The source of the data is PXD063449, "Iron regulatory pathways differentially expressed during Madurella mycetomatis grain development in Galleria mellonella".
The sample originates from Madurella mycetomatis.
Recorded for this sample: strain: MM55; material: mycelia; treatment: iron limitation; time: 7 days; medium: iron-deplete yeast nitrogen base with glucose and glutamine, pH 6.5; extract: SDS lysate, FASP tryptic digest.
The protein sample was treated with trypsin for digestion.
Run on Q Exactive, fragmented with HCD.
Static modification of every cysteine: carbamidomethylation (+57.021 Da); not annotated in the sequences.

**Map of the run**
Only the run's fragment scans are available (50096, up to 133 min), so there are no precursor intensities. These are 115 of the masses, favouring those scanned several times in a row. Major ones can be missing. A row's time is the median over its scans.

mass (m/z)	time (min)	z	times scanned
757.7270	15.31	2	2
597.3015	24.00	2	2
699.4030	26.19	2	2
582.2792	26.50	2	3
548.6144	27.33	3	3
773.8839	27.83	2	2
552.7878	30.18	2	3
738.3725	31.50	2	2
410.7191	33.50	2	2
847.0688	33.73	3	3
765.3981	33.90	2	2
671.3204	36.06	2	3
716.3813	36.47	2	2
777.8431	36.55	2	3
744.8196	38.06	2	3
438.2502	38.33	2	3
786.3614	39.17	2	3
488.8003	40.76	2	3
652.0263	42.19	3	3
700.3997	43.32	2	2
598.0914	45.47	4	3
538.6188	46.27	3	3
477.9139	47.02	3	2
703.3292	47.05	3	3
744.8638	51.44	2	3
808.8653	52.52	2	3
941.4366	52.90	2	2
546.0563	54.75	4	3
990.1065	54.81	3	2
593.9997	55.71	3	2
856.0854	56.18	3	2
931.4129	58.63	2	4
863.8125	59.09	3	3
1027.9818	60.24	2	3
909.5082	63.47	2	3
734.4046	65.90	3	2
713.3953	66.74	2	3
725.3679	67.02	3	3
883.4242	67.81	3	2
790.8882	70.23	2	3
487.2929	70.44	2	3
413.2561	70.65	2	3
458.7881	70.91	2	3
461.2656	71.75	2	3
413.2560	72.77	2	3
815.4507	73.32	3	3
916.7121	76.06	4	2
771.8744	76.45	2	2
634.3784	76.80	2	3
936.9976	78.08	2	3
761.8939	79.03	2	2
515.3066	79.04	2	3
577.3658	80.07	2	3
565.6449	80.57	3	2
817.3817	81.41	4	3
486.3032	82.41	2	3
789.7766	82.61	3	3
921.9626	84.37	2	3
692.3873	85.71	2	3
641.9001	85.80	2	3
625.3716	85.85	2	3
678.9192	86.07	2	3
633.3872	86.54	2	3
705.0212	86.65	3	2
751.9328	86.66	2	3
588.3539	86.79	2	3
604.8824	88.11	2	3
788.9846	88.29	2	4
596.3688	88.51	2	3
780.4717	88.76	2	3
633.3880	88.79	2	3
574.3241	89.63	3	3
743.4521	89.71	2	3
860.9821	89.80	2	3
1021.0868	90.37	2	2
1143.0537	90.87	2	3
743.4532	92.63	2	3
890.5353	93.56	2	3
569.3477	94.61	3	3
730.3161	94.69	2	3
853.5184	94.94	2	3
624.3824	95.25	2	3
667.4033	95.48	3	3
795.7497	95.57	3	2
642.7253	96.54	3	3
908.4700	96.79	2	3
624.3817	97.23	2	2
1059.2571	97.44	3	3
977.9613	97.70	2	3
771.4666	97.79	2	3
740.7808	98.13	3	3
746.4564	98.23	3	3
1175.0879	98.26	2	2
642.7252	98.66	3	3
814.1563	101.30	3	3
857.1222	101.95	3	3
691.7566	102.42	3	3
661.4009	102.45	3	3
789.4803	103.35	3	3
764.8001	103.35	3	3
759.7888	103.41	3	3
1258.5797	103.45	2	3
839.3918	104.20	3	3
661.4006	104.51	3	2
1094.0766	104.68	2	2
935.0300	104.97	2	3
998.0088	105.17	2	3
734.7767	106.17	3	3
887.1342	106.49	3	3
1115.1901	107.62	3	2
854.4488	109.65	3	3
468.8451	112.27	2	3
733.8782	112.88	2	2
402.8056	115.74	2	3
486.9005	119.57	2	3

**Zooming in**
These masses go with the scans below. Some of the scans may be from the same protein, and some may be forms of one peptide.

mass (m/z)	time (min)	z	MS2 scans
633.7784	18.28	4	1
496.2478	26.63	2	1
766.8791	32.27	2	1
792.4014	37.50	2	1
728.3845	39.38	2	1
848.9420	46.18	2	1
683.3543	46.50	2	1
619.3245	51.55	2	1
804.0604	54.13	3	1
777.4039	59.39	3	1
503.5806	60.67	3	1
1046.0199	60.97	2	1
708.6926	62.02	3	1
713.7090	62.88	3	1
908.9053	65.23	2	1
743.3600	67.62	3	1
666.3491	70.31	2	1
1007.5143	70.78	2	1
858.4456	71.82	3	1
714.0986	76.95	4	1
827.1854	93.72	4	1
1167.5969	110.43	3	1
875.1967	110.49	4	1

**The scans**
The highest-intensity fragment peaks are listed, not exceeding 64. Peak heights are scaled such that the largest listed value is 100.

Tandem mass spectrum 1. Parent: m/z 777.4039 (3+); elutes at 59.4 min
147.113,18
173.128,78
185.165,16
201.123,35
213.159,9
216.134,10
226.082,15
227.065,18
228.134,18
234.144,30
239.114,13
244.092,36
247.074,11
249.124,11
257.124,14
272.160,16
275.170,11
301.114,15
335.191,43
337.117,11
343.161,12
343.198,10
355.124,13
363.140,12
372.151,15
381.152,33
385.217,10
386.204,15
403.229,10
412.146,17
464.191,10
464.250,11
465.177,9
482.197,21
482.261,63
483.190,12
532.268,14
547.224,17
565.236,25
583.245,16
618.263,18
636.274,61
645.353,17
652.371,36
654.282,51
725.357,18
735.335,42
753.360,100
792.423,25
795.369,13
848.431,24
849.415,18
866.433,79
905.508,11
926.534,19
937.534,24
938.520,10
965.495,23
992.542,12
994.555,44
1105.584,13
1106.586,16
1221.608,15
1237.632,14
Peak labels: [(147.11, "y1 +K"), (234.14, "y2 +S"), (335.19, "y3 +T"), (482.26, "y4 +F"), (652.37, "y6 +GI"), (937.53, "y9 +AIT"), (994.56, "y10 +G"), (1237.63, "y12 +DQ"), (244.09, "b2 +EN"), (381.15, "b3 +H"), (482.20, "b4 +T"), (583.25, "b5 +T"), (654.28, "b6 +A"), (866.43, "b8 +VL"), (965.50, "b9 +V"), (216.13, "y2-H2O"), (464.25, "y4-H2O"), (1105.58, "y11-NH3"), (226.08, "b2-H2O"), (227.07, "b2-NH3"), (363.14, "b3-H2O"), (464.19, "b4-H2O"), (465.18, "b4-NH3"), (565.24, "b5-H2O"), (636.27, "b6-H2O"), (735.34, "b7-H2O"), (848.43, "b8-H2O"), (849.42, "b8-NH3"), (185.17, "int(VL-CO)"), (213.16, "int(VL)"), (228.13, "int(VQ)"), (239.11, "int(HT)"), (249.12, "int(FT)"), (257.12, "int(QGA)"), (272.16, "int(TAV)"), (301.11, "int(DQG)"), (343.16, "int(VQD)"), (343.20, "int(GAIT)"), (372.15, "int(QDQ)"), (1106.59, "y11-NH3 iso1")]
Peptide call: ENHTTAVLVQDQGAITGIFTSK
Confidence: 0.99

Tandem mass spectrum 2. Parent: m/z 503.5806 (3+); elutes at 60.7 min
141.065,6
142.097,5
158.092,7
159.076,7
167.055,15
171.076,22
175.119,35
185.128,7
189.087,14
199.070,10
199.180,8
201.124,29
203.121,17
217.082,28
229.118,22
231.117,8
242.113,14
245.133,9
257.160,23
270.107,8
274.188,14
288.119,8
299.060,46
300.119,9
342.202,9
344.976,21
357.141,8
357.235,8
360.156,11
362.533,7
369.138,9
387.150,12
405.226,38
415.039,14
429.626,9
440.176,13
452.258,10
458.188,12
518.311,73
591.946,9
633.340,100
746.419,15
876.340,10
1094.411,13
Peak labels: [(175.12, "y1 +R"), (274.19, "y2 +V"), (405.23, "y3 +M"), (203.12, "y3++"), (518.31, "y4 +L"), (633.34, "y5 +D"), (746.42, "y6 +L"), (217.08, "b2 +TD"), (158.09, "y1-NH3"), (257.16, "y2-NH3"), (199.07, "b2-H2O"), (300.12, "b3-H2O"), (387.15, "b4-H2O"), (458.19, "b5-H2O"), (189.09, "a2"), (141.07, "int(SA-H2O)"), (159.08, "int(SA)"), (185.13, "int(AL)"), (201.12, "int(LD-CO)"), (229.12, "int(LD)"), (231.12, "int(MV)"), (245.13, "int(LM)"), (270.11, "int(ATD-H2O)"), (288.12, "int(ATD)"), (342.20, "int(LDL)"), (360.16, "int(DLM)")]
Peptide call: TDTSATDALDLMVR
Confidence: 0.99

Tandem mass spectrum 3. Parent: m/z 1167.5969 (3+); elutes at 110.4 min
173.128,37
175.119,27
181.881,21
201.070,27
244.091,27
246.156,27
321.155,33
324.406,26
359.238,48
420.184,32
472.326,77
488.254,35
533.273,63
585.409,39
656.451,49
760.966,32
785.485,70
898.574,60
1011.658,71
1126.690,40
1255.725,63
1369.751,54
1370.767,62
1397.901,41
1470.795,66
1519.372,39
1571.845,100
Peak labels: [(175.12, "y1 +R"), (246.16, "y2 +A"), (359.24, "y3 +I"), (472.33, "y4 +I"), (585.41, "y5 +I"), (656.45, "y6 +A"), (785.49, "y7 +E"), (898.57, "y8 +L"), (1011.66, "y9 +L"), (1126.69, "y10 +D"), (1369.75, "y12 +DQ"), (1470.80, "y13 +T"), (1571.85, "y14 +T"), (533.27, "b6"), (244.09, "int(DQ)")]
Peptide call: LAGGYALSYLDDEGDSVSITTDQDLLEAIIIAR isolated at M+3
Confidence: 0.90

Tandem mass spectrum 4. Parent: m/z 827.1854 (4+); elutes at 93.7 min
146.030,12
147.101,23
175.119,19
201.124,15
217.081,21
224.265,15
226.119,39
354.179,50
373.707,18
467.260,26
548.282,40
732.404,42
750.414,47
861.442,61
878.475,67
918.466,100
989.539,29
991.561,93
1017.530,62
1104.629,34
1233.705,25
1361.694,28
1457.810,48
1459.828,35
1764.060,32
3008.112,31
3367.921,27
Peak labels: [(175.12, "y1 +R"), (750.41, "y6"), (878.48, "y7 +Q"), (991.56, "y8 +I"), (1104.63, "y9 +I"), (1457.81, "y12 +PQQ"), (548.28, "b4"), (732.40, "b6 +AL"), (861.44, "b7 +E"), (918.47, "b8 +G"), (1017.53, "b9 +V"), (989.54, "a9"), (217.08, "int(SE)"), (226.12, "int(QP)"), (354.18, "int(QPQ)"), (467.26, "int(PQQI)")]
Peptide call: RLYDALEGVQSELGTSQPQQIIQYVEALR isolated at M+1
Confidence: 0.90

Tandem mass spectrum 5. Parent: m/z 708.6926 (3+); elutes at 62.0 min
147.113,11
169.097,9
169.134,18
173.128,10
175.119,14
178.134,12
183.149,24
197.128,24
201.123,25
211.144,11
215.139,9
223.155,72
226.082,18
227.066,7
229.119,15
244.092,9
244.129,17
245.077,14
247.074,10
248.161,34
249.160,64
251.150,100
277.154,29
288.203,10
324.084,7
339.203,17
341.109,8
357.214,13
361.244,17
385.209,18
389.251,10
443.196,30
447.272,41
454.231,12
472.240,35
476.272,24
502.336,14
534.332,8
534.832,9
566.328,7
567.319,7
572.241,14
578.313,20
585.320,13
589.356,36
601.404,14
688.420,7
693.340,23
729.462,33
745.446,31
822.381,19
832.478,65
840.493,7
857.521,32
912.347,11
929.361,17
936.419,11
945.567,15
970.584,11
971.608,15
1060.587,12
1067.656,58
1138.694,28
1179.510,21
Peak labels: [(147.11, "y1 +K"), (248.16, "y2 +T"), (361.24, "y3 +I"), (476.27, "y4 +D"), (589.36, "y5 +L"), (688.42, "y6 +V"), (745.45, "y7 +G"), (832.48, "y8 +S"), (945.57, "y9 +I"), (1060.59, "y10 +D"), (251.15, "b2 +HL"), (447.27, "b4 +PV"), (578.31, "b5 +M"), (693.34, "b6 +D"), (822.38, "b7 +E"), (936.42, "b8 +N"), (1179.51, "b10 +QD"), (223.16, "a2"), (169.13, "int(PV-CO)"), (173.13, "int(IS-CO)"), (183.15, "int(LP-CO)"), (197.13, "int(PV)"), (201.12, "int(IS)"), (211.14, "int(LP)"), (215.14, "int(IT)"), (226.08, "int(EN-H2O)"), (227.07, "int(DE-H2O)"), (229.12, "int(DI)"), (244.09, "int(EN)"), (244.13, "int(SGV)"), (245.08, "int(DE)"), (247.07, "int(MD)"), (357.21, "int(ISGV)"), (385.21, "int(GVLD)"), (443.20, "int(PVMD)"), (572.24, "int(PVMDE)")]
Peptide call: HLPVMDENQDISGVLDITK
Confidence: 0.99
Probable co-eluting peptide: YIAPLQQVILTR (2+, m/z 707.92): y1 175.12, b2 277.15, y3 389.25, y4 502.34, y5 601.40, y6 729.46, y7 857.52, y9 1067.66, y10 1138.69

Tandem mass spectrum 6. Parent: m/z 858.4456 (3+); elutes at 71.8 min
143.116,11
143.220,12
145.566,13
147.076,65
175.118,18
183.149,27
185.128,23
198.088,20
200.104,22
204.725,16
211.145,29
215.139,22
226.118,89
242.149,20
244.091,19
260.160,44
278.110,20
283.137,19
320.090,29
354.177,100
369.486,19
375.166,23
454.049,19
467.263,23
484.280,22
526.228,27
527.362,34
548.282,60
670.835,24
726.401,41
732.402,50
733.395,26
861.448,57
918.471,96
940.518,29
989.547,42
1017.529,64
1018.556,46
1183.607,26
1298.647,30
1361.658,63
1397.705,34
Peak labels: [(147.08, "y1 +Q"), (260.16, "y2 +I"), (726.40, "y6"), (548.28, "b4"), (732.40, "b6 +AL"), (861.45, "b7 +E"), (918.47, "b8 +G"), (1017.53, "b9 +V"), (1361.66, "b12 +QSE"), (242.15, "y2-H2O"), (484.28, "y4-NH3"), (354.18, "int(QPQ)"), (467.26, "int(PQQI)")]
Peptide call: RLYDALEGVQSELGTSQPQQIIQ
Confidence: 0.90

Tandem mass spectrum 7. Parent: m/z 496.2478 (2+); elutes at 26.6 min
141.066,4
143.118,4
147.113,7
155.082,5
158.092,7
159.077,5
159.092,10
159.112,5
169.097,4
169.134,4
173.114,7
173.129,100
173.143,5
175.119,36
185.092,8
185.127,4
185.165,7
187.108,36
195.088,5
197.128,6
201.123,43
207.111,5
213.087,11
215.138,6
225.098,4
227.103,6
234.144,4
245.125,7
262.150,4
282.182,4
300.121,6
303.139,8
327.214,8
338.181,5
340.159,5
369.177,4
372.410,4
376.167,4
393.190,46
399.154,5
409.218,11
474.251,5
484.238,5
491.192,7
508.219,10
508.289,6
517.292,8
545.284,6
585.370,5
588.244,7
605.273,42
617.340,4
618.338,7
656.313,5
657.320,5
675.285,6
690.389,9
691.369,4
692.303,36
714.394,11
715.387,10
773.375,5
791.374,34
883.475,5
Peak labels: [(175.12, "y1 +R"), (262.15, "y2 +S"), (393.19, "y3 +M"), (508.22, "y4 +D"), (605.27, "y5 +P"), (303.14, "y5++"), (692.30, "y6 +S"), (791.37, "y7 +V"), (201.12, "b2 +SL"), (158.09, "y1-NH3"), (245.13, "y2-NH3"), (376.17, "y3-NH3"), (491.19, "y4-NH3"), (588.24, "y5-NH3"), (675.29, "y6-NH3"), (282.18, "b3-H2O"), (173.13, "a2"), (159.11, "int(VS-CO)"), (169.10, "int(VS-H2O)"), (185.09, "int(SP)"), (187.11, "int(VS)"), (213.09, "int(PD)"), (300.12, "int(SPD)")]
Peptide call: SLVSPDMSR
Confidence: 0.99

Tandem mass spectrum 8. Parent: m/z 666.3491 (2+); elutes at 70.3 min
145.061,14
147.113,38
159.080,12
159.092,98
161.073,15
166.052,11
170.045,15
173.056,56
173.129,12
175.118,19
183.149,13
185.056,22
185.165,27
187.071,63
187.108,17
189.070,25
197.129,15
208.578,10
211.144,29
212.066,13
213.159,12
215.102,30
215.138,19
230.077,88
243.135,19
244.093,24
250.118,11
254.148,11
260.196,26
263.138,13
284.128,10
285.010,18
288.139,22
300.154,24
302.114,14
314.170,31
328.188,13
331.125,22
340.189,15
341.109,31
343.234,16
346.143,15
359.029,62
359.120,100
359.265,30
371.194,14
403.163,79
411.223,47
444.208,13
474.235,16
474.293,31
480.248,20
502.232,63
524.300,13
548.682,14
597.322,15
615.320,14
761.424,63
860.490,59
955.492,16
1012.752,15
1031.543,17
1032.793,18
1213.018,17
Peak labels: [(147.11, "y1 +K"), (260.20, "y2 +L"), (359.27, "y3 +V"), (474.29, "y4 +D"), (761.42, "y7 +GMV"), (860.49, "y8 +V"), (173.06, "b2 +DG"), (230.08, "b3 +G"), (359.12, "b4 +E"), (212.07, "b3-H2O"), (341.11, "b4-H2O"), (145.06, "a2"), (331.13, "a4"), (244.09, "int(GGE)"), (288.14, "int(VGM)"), (300.15, "int(GEI)"), (314.17, "int(VDV)"), (328.19, "int(DVL)"), (346.14, "int(MVD)"), (403.16, "int(GMVD)")]
Peptide call: DGGEIVGMVDVLK
Confidence: 0.99

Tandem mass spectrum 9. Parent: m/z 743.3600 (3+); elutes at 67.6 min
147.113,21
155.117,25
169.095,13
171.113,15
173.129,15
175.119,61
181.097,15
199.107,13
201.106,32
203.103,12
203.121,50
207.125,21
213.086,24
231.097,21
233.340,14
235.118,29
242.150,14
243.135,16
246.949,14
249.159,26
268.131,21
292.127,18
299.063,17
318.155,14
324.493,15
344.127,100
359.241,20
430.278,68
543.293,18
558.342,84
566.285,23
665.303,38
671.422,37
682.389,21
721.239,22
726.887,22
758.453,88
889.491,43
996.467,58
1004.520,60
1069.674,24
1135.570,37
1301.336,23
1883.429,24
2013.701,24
Peak labels: [(175.12, "y1 +R"), (359.24, "y3 +AL"), (430.28, "y4 +A"), (558.34, "y5 +Q"), (671.42, "y6 +I"), (758.45, "y7 +S"), (889.49, "y8 +M"), (1004.52, "y9 +D"), (1135.57, "y10 +M"), (996.47, "b9"), (203.12, "a2"), (171.11, "int(TP-CO)"), (181.10, "int(TP-H2O)"), (199.11, "int(TP)"), (207.13, "int(PH-CO)"), (213.09, "int(PD)"), (235.12, "int(PH)"), (242.15, "int(IQ)"), (344.13, "int(PMD)"), (665.30, "int(PHPDFA)")]
Peptide call: VMTPHPDFAPMDMSIQAALR
Confidence: 0.99

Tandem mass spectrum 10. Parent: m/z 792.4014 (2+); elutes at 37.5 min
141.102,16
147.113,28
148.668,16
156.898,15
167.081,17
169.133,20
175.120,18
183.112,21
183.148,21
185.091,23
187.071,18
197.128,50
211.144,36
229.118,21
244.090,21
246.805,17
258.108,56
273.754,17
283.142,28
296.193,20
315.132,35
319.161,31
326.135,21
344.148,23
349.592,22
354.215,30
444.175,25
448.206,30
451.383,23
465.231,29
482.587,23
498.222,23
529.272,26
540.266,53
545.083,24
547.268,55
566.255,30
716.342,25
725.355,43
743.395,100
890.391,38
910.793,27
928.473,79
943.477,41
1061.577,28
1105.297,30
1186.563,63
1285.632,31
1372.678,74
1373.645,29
Peak labels: [(147.11, "y1 +K"), (319.16, "y3 +DG"), (448.21, "y4 +E"), (547.27, "y5 +V"), (743.40, "y7 +PV"), (928.47, "y10 +GGA"), (258.11, "b3 +GAE"), (283.14, "int(GGAP)"), (326.14, "int(EVD-H2O)"), (344.15, "int(EVD)"), (540.27, "int(PVVED)")]
Peptide call: GAEVDAIGGAPVVEDGK
Confidence: 0.90

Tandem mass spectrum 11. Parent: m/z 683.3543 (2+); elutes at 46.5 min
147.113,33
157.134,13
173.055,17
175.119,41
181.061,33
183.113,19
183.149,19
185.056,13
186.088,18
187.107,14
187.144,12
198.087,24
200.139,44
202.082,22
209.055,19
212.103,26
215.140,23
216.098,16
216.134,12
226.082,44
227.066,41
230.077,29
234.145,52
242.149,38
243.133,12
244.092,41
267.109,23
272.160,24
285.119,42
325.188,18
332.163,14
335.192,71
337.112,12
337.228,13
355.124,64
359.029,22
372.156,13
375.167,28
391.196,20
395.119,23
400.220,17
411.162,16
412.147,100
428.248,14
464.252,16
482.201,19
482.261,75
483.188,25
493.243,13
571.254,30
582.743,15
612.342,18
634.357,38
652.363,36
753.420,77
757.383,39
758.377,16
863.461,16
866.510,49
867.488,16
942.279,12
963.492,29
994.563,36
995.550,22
Compared with scan 1, the neutral mass is about 964.50 Da lighter. The peaks in common include that scan's y1, y2, y3, y4, y6 and y10.
Peak labels: [(147.11, "y1 +K"), (234.15, "y2 +S"), (335.19, "y3 +T"), (482.26, "y4 +F"), (652.36, "y6 +GI"), (753.42, "y7 +T"), (866.51, "y8 +I"), (994.56, "y10 +GA"), (244.09, "b2 +QD"), (372.16, "b3 +Q"), (216.13, "y2-H2O"), (464.25, "y4-H2O"), (634.36, "y6-H2O"), (226.08, "b2-H2O"), (227.07, "b2-NH3"), (355.12, "b3-NH3"), (411.16, "b4-H2O"), (412.15, "b4-NH3"), (482.20, "b5-H2O"), (483.19, "b5-NH3"), (216.10, "a2"), (186.09, "int(QG)"), (187.14, "int(IT-CO)"), (215.14, "int(IT)"), (242.15, "int(GAI)"), (272.16, "int(ITG)")]
Peptide call: QDQGAITGIFTSK
Confidence: 0.99

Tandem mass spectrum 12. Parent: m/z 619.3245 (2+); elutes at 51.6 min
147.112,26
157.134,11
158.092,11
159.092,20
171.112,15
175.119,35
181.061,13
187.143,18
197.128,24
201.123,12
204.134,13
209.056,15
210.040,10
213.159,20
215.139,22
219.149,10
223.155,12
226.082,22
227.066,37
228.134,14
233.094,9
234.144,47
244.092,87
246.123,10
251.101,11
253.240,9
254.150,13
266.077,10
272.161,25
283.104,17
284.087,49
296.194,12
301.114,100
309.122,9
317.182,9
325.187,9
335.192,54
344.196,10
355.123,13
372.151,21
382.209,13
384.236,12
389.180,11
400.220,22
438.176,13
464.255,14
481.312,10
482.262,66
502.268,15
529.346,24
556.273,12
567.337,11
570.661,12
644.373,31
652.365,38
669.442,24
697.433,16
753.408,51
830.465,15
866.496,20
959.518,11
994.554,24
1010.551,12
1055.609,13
Compared with scan 11, this peptide measures about 128.06 Da lighter. Recurring here: scan 11's y1, y2, y3, y4, y6, y7, y8 and y10. Moved by the same mass: scan 11's b3 to 244.09 (b2 here).
Peak labels: [(147.11, "y1 +K"), (234.14, "y2 +S"), (335.19, "y3 +T"), (482.26, "y4 +F"), (652.37, "y6 +GI"), (753.41, "y7 +T"), (866.50, "y8 +I"), (994.55, "y10 +GA"), (244.09, "b2 +DQ"), (301.11, "b3 +G"), (372.15, "b4 +A"), (317.18, "y3-H2O"), (226.08, "b2-H2O"), (227.07, "b2-NH3"), (283.10, "b3-H2O"), (284.09, "b3-NH3"), (355.12, "b4-NH3"), (171.11, "int(GI)"), (187.14, "int(IT-CO)"), (197.13, "int(IT-H2O)"), (215.14, "int(IT)"), (254.15, "int(ITG-H2O)"), (272.16, "int(ITG)")]
Peptide call: DQGAITGIFTSK
Confidence: 0.99

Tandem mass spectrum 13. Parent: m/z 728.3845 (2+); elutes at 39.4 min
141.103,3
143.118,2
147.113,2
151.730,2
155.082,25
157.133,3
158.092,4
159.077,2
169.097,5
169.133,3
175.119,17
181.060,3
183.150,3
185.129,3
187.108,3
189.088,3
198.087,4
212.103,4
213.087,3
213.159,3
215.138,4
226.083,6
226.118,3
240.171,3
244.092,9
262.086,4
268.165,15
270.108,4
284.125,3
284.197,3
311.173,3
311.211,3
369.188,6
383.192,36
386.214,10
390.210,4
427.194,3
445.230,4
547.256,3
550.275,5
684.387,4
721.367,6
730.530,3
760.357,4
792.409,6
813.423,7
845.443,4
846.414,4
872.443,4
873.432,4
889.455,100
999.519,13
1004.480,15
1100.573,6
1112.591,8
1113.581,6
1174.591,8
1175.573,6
Peak labels: [(175.12, "y1 +R"), (721.37, "y6"), (792.41, "y7 +A"), (889.46, "y8 +P"), (445.23, "y8++"), (1004.48, "y9 +D"), (1174.59, "y11 +GL"), (185.13, "b2 +IA"), (158.09, "y1-NH3"), (550.28, "y10-H2O++"), (157.13, "a2"), (226.12, "int(APG)"), (268.17, "int(PGL)"), (284.13, "int(DPA)"), (383.19, "int(PGLD)")]
Peptide call: IAPGLDPATCSVVR
Confidence: 0.99

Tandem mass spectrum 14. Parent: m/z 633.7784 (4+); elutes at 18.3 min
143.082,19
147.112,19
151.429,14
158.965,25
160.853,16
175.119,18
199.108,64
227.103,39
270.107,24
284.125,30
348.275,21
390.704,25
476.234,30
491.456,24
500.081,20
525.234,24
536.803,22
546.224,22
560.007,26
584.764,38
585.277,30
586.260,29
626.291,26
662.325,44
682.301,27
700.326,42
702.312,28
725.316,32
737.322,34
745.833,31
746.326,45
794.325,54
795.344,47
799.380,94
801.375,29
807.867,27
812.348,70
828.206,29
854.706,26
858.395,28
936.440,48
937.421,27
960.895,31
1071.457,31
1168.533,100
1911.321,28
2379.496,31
Peak labels: [(175.12, "y1 +R"), (662.33, "y6"), (799.38, "y7 +H"), (936.44, "y8 +H"), (702.31, "y13++"), (745.83, "y14++ +S"), (725.32, "b6"), (812.35, "b7 +S"), (737.32, "y14-NH3++"), (794.33, "b7-H2O")]
Peptide call: LDHETESMVSGEGSHHHTNQGSR
Confidence: 0.90

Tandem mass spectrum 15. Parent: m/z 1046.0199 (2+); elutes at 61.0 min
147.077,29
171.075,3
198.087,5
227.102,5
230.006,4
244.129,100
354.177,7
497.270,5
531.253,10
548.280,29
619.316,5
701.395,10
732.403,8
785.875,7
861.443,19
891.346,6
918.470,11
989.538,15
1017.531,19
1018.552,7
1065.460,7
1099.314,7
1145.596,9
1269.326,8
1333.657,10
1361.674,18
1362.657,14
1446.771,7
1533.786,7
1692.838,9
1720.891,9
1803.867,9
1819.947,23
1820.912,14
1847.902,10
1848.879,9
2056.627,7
Relative to scan 6, this peptide measures about 482.29 Da lighter. Recurring here: that scan's b4, b6, b7, b8, b9, b12 and y1.
Peak labels: [(147.08, "y1 +Q"), (244.13, "y2 +P"), (548.28, "b4"), (619.32, "b5 +A"), (732.40, "b6 +L"), (861.44, "b7 +E"), (918.47, "b8 +G"), (1017.53, "b9 +V"), (1145.60, "b10 +Q"), (1361.67, "b12 +SE"), (1847.90, "b17"), (227.10, "y2-NH3"), (354.18, "y3-H2O"), (1803.87, "y17-H2O"), (531.25, "b4-NH3"), (989.54, "a9")]
Peptide call: RLYDALEGVQSELGTSQPQ
Confidence: 0.99

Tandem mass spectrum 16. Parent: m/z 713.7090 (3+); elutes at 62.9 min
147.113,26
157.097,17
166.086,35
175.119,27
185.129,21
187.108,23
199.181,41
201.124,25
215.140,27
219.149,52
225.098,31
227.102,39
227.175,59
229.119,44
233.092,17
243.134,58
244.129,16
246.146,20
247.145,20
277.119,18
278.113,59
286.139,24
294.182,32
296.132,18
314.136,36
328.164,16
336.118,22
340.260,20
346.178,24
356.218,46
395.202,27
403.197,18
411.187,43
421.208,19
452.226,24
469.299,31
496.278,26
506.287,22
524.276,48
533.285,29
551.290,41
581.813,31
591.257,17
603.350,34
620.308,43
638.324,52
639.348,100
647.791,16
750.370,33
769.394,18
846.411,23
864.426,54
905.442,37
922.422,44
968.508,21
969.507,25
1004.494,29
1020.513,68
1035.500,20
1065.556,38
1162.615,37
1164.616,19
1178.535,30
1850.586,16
Peak labels: [(147.11, "y1 +K"), (294.18, "y2 +F"), (639.35, "y5 +PFT"), (968.51, "y8 +SEI"), (1065.56, "y9 +P"), (533.29, "y9++"), (1162.62, "y10 +P"), (581.81, "y10++"), (225.10, "b2 +HS"), (296.13, "b3 +A"), (395.20, "b4 +V"), (452.23, "b5 +G"), (551.29, "b6 +V"), (638.32, "b7 +S"), (864.43, "b9 +PE"), (524.28, "y9-H2O++"), (620.31, "b7-H2O"), (846.41, "b9-H2O"), (244.13, "int(GVS)"), (314.14, "int(SPE)"), (328.16, "int(PFT-H2O)"), (346.18, "int(PFT)"), (411.19, "int(PPSE)"), (969.51, "y8 iso1")]
Peptide call: HSAVGVSPELPPSEIPFTFK
Confidence: 0.99

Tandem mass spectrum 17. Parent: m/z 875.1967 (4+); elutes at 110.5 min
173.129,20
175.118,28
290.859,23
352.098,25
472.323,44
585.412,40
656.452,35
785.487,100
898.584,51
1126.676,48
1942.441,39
Peak labels: [(175.12, "y1 +R"), (472.32, "y4 +IIA"), (585.41, "y5 +I"), (656.45, "y6 +A"), (785.49, "y7 +E"), (898.58, "y8 +L"), (1126.68, "y10 +DL")]
Peptide call: LAGGYALSYLDDEGDSVSITTDQDLLEAIIIAR
Confidence: 0.60
Close rivals: another sequence or form (prob. 0.40)

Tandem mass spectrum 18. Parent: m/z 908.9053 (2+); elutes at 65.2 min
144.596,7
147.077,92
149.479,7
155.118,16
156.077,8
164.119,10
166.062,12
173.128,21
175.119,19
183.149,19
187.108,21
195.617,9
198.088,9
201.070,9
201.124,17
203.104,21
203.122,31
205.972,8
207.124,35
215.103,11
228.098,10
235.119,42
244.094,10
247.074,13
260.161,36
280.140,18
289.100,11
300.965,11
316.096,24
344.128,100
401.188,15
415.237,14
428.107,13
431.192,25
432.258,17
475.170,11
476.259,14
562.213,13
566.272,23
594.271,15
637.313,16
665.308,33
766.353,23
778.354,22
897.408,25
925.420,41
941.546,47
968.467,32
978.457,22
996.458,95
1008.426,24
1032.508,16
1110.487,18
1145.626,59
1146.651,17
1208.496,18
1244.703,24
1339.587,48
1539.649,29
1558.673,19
Against scan 9, this peptide measures about 411.26 Da lighter. Recurring here: that scan's b9. Shifted by that mass: that scan's y5 to 147.08 (y1 here), y6 to 260.16 (y2 here).
Peak labels: [(147.08, "y1 +Q"), (260.16, "y2 +I"), (566.27, "b5"), (778.35, "b7 +PD"), (925.42, "b8 +F"), (996.46, "b9 +A"), (1339.59, "b12 +PMD"), (978.46, "b9-H2O"), (1539.65, "b14-H2O"), (203.12, "a2"), (968.47, "a9"), (344.13, "int(PMD)"), (431.19, "int(PDFA)"), (475.17, "int(PMDM)"), (665.31, "int(PHPDFA)")]
Peptide call: VMTPHPDFAPMDMSIQ
Confidence: 0.90

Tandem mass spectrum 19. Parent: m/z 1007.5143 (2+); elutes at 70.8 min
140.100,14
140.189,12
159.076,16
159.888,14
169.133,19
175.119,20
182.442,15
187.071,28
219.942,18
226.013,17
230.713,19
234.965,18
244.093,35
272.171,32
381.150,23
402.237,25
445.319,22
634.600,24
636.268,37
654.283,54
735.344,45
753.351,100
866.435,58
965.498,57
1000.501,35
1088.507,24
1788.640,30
Compared with scan 1, this peptide measures about 316.18 Da lighter. Recurring here: that scan's b2, b3, b6, b8 and b9.
Peak labels: [(244.09, "b2 +EN"), (381.15, "b3 +H"), (654.28, "b6 +TTA"), (753.35, "b7 +V"), (866.44, "b8 +L"), (965.50, "b9 +V"), (636.27, "b6-H2O"), (735.34, "b7-H2O"), (159.08, "int(TG)")]
Peptide call: ENHTTAVLVQDQGAITGIF
Confidence: 0.90

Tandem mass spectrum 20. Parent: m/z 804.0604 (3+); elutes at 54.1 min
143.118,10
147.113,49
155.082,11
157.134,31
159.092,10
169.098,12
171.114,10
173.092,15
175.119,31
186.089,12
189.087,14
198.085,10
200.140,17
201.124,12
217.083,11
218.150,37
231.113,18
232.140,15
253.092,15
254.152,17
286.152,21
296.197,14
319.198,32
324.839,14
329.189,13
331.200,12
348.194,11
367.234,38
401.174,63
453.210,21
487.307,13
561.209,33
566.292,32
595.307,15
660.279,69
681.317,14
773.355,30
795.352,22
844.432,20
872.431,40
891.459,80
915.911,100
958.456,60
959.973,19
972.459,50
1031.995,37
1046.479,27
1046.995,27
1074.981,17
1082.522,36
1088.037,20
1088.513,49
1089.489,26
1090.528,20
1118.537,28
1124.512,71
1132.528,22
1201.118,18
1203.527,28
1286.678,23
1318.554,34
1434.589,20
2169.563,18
Peak labels: [(147.11, "y1 +K"), (218.15, "y2 +A"), (319.20, "y3 +T"), (286.15, "b2 +RE"), (401.17, "b3 +D"), (561.21, "b4 +C"), (660.28, "b5 +V"), (773.36, "b6 +L"), (872.43, "b7 +V"), (1088.51, "b9 +TD"), (1203.53, "b10 +D"), (1318.55, "b11 +D"), (795.35, "b13++ +DR"), (915.91, "b16++ +IAG"), (972.46, "b17++ +I"), (200.14, "y2-H2O"), (201.12, "y2-NH3"), (595.31, "y11-NH3++"), (1118.54, "y20-NH3++"), (844.43, "a7"), (143.12, "int(GI-CO)"), (155.08, "int(TA-H2O)"), (171.11, "int(GI)"), (173.09, "int(TA)"), (189.09, "int(TD-CO)"), (217.08, "int(TD)")]
Peptide call: REDCVLVTDDDDRIAGIFTAK isolated at M+1
Confidence: 0.99

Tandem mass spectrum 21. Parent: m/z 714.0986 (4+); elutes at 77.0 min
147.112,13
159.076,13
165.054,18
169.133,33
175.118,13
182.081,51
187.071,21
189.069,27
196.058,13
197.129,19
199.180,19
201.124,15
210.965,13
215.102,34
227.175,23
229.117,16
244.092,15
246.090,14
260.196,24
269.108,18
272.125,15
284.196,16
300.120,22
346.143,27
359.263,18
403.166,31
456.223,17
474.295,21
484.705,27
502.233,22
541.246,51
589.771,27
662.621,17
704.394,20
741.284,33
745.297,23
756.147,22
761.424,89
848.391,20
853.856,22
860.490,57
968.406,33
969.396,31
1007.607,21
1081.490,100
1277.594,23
Compared with scan 8, this peptide measures about 1521.68 Da heavier. Shared peaks include scan 8's y1, y2, y3, y4, y7 and y8.
Peak labels: [(147.11, "y1 +K"), (260.20, "y2 +L"), (359.26, "y3 +V"), (474.30, "y4 +D"), (704.39, "y6 +MV"), (761.42, "y7 +G"), (860.49, "y8 +V"), (269.11, "b2 +MH"), (741.28, "b6"), (968.41, "b8 +LN"), (484.71, "b8++"), (1081.49, "b9 +L"), (541.25, "b9++"), (589.77, "b10++ +P"), (1277.59, "b11 +V"), (159.08, "int(GE-CO)"), (169.13, "int(PV-CO)"), (187.07, "int(GE)"), (189.07, "int(GM)"), (197.13, "int(PV)"), (215.10, "int(VD)"), (244.09, "int(GGE)"), (246.09, "int(MN)"), (346.14, "int(MVD)"), (403.17, "int(GMVD)")]
Peptide call: MHDGHYLNLPVMNDGGEIVGMVDVLK
Confidence: 0.99

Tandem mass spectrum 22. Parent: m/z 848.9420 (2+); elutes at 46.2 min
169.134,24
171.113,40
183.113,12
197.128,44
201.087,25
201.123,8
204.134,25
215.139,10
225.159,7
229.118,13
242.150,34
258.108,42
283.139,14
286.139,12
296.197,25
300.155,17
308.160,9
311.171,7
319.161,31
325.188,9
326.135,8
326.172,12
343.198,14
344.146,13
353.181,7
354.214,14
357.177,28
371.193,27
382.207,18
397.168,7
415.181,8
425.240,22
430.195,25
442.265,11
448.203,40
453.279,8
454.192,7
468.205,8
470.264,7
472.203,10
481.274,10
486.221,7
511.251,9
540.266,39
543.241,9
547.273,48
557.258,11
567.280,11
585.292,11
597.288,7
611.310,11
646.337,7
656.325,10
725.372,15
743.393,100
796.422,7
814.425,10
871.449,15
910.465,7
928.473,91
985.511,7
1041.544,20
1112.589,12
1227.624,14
Relative to scan 10, this peptide measures about 113.08 Da heavier. The peaks in common include scan 10's y3, y4, y5, y7 and y10. Shifted by that mass: that scan's b3 to 371.19 (b4 here).
Peak labels: [(204.13, "y2 +GK"), (319.16, "y3 +D"), (448.20, "y4 +E"), (547.27, "y5 +V"), (646.34, "y6 +V"), (743.39, "y7 +P"), (814.43, "y8 +A"), (871.45, "y9 +G"), (928.47, "y10 +G"), (1041.54, "y11 +I"), (1112.59, "y12 +A"), (1227.62, "y13 +D"), (171.11, "b2 +LG"), (242.15, "b3 +A"), (371.19, "b4 +E"), (470.26, "b5 +V"), (585.29, "b6 +D"), (656.33, "b7 +A"), (430.20, "y4-H2O"), (796.42, "y8-H2O"), (910.47, "y10-H2O"), (353.18, "b4-H2O"), (567.28, "b6-H2O"), (343.20, "a4"), (442.27, "a5"), (169.13, "int(PV-CO)"), (197.13, "int(PV)"), (201.09, "int(AE)"), (201.12, "int(EV-CO)"), (229.12, "int(EV)"), (258.11, "int(GAE)"), (283.14, "int(GGAP)"), (286.14, "int(VDA)"), (296.20, "int(PVV)"), (300.16, "int(AEV)"), (325.19, "int(GAPV)"), (326.14, "int(EVD-H2O)"), (344.15, "int(EVD)"), (357.18, "int(GAEV)"), (415.18, "int(AEVD)"), (425.24, "int(PVVE)"), (540.27, "int(PVVED)"), (597.29, "int(PVVEDG)")]
Peptide call: LGAEVDAIGGAPVVEDGK
Confidence: 0.99

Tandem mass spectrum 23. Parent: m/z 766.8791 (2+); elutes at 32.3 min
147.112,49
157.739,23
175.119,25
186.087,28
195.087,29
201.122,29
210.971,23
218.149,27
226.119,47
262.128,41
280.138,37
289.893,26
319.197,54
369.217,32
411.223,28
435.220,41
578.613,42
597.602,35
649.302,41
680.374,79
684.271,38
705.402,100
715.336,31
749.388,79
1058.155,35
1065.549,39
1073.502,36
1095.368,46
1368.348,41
Peak labels: [(147.11, "y1 +K"), (218.15, "y2 +A"), (319.20, "y3 +T"), (1065.55, "y10"), (280.14, "b3 +AAH"), (684.27, "b7"), (201.12, "y2-NH3"), (262.13, "b3-H2O"), (649.30, "b13-H2O++")]
Peptide call: AAHGMSEFVANVTAK
Confidence: 0.90

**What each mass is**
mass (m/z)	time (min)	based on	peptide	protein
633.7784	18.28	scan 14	LDHETESMVSGEGSHHHTNQGSR	Meiotically up-regulated gene 70 protein (A0A175W073)
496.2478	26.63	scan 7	SLVSPDMSR	Meiotically up-regulated gene 70 protein (A0A175W073)
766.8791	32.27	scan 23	AAHGMSEFVANVTAK	Meiotically up-regulated gene 70 protein (A0A175W073)
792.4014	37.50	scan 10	GAEVDAIGGAPVVEDGK	Meiotically up-regulated gene 70 protein (A0A175W073)
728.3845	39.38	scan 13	IAPGLDPATCSVVR	Meiotically up-regulated gene 70 protein (A0A175W073)
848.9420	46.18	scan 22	LGAEVDAIGGAPVVEDGK	Meiotically up-regulated gene 70 protein (A0A175W073)
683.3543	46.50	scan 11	QDQGAITGIFTSK	Meiotically up-regulated gene 70 protein (A0A175W073)
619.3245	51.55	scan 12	DQGAITGIFTSK	Meiotically up-regulated gene 70 protein (A0A175W073)
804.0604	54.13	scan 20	REDCVLVTDDDDRIAGIFTAK isolated at M+1	Meiotically up-regulated gene 70 protein (A0A175W073)
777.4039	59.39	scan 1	ENHTTAVLVQDQGAITGIFTSK	Meiotically up-regulated gene 70 protein (A0A175W073)
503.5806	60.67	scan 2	TDTSATDALDLMVR	Meiotically up-regulated gene 70 protein (A0A175W073)
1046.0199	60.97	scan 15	RLYDALEGVQSELGTSQPQ	Meiotically up-regulated gene 70 protein (A0A175W073)
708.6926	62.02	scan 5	HLPVMDENQDISGVLDITK	Meiotically up-regulated gene 70 protein (A0A175W073)
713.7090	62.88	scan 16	HSAVGVSPELPPSEIPFTFK	Meiotically up-regulated gene 70 protein (A0A175W073)
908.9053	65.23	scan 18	VMTPHPDFAPMDMSIQ	Meiotically up-regulated gene 70 protein (A0A175W073)
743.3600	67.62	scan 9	VMTPHPDFAPMDMSIQAALR	Meiotically up-regulated gene 70 protein (A0A175W073)
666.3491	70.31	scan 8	DGGEIVGMVDVLK	Meiotically up-regulated gene 70 protein (A0A175W073)
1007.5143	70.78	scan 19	ENHTTAVLVQDQGAITGIF	Meiotically up-regulated gene 70 protein (A0A175W073)
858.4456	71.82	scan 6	RLYDALEGVQSELGTSQPQQIIQ	Meiotically up-regulated gene 70 protein (A0A175W073)
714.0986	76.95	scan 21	MHDGHYLNLPVMNDGGEIVGMVDVLK	Meiotically up-regulated gene 70 protein (A0A175W073)
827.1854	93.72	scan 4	RLYDALEGVQSELGTSQPQQIIQYVEALR isolated at M+1	Meiotically up-regulated gene 70 protein (A0A175W073)
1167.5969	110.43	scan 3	LAGGYALSYLDDEGDSVSITTDQDLLEAIIIAR isolated at M+3	Meiotically up-regulated gene 70 protein (A0A175W073)
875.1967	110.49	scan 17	LAGGYALSYLDDEGDSVSITTDQDLLEAIIIAR (uncertain)	Meiotically up-regulated gene 70 protein (A0A175W073), if the peptide is right

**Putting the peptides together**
- Scans 1, 2, 3, 4, 5, 6, 7, 8, 9, 10, 11, 12, 13, 14, 15, 16, 18, 19, 20, 21, 22 and 23: 22 peptides of Meiotically up-regulated gene 70 protein (MMYC01_205395, A0A175W073). These scans cover residues 109-129, 160-173, 178-196, 214-242, 277-298, 305-338, 340-365, 394-425, 450-469 and 484-549 of its 664 residues. Scan 17 may belong here too.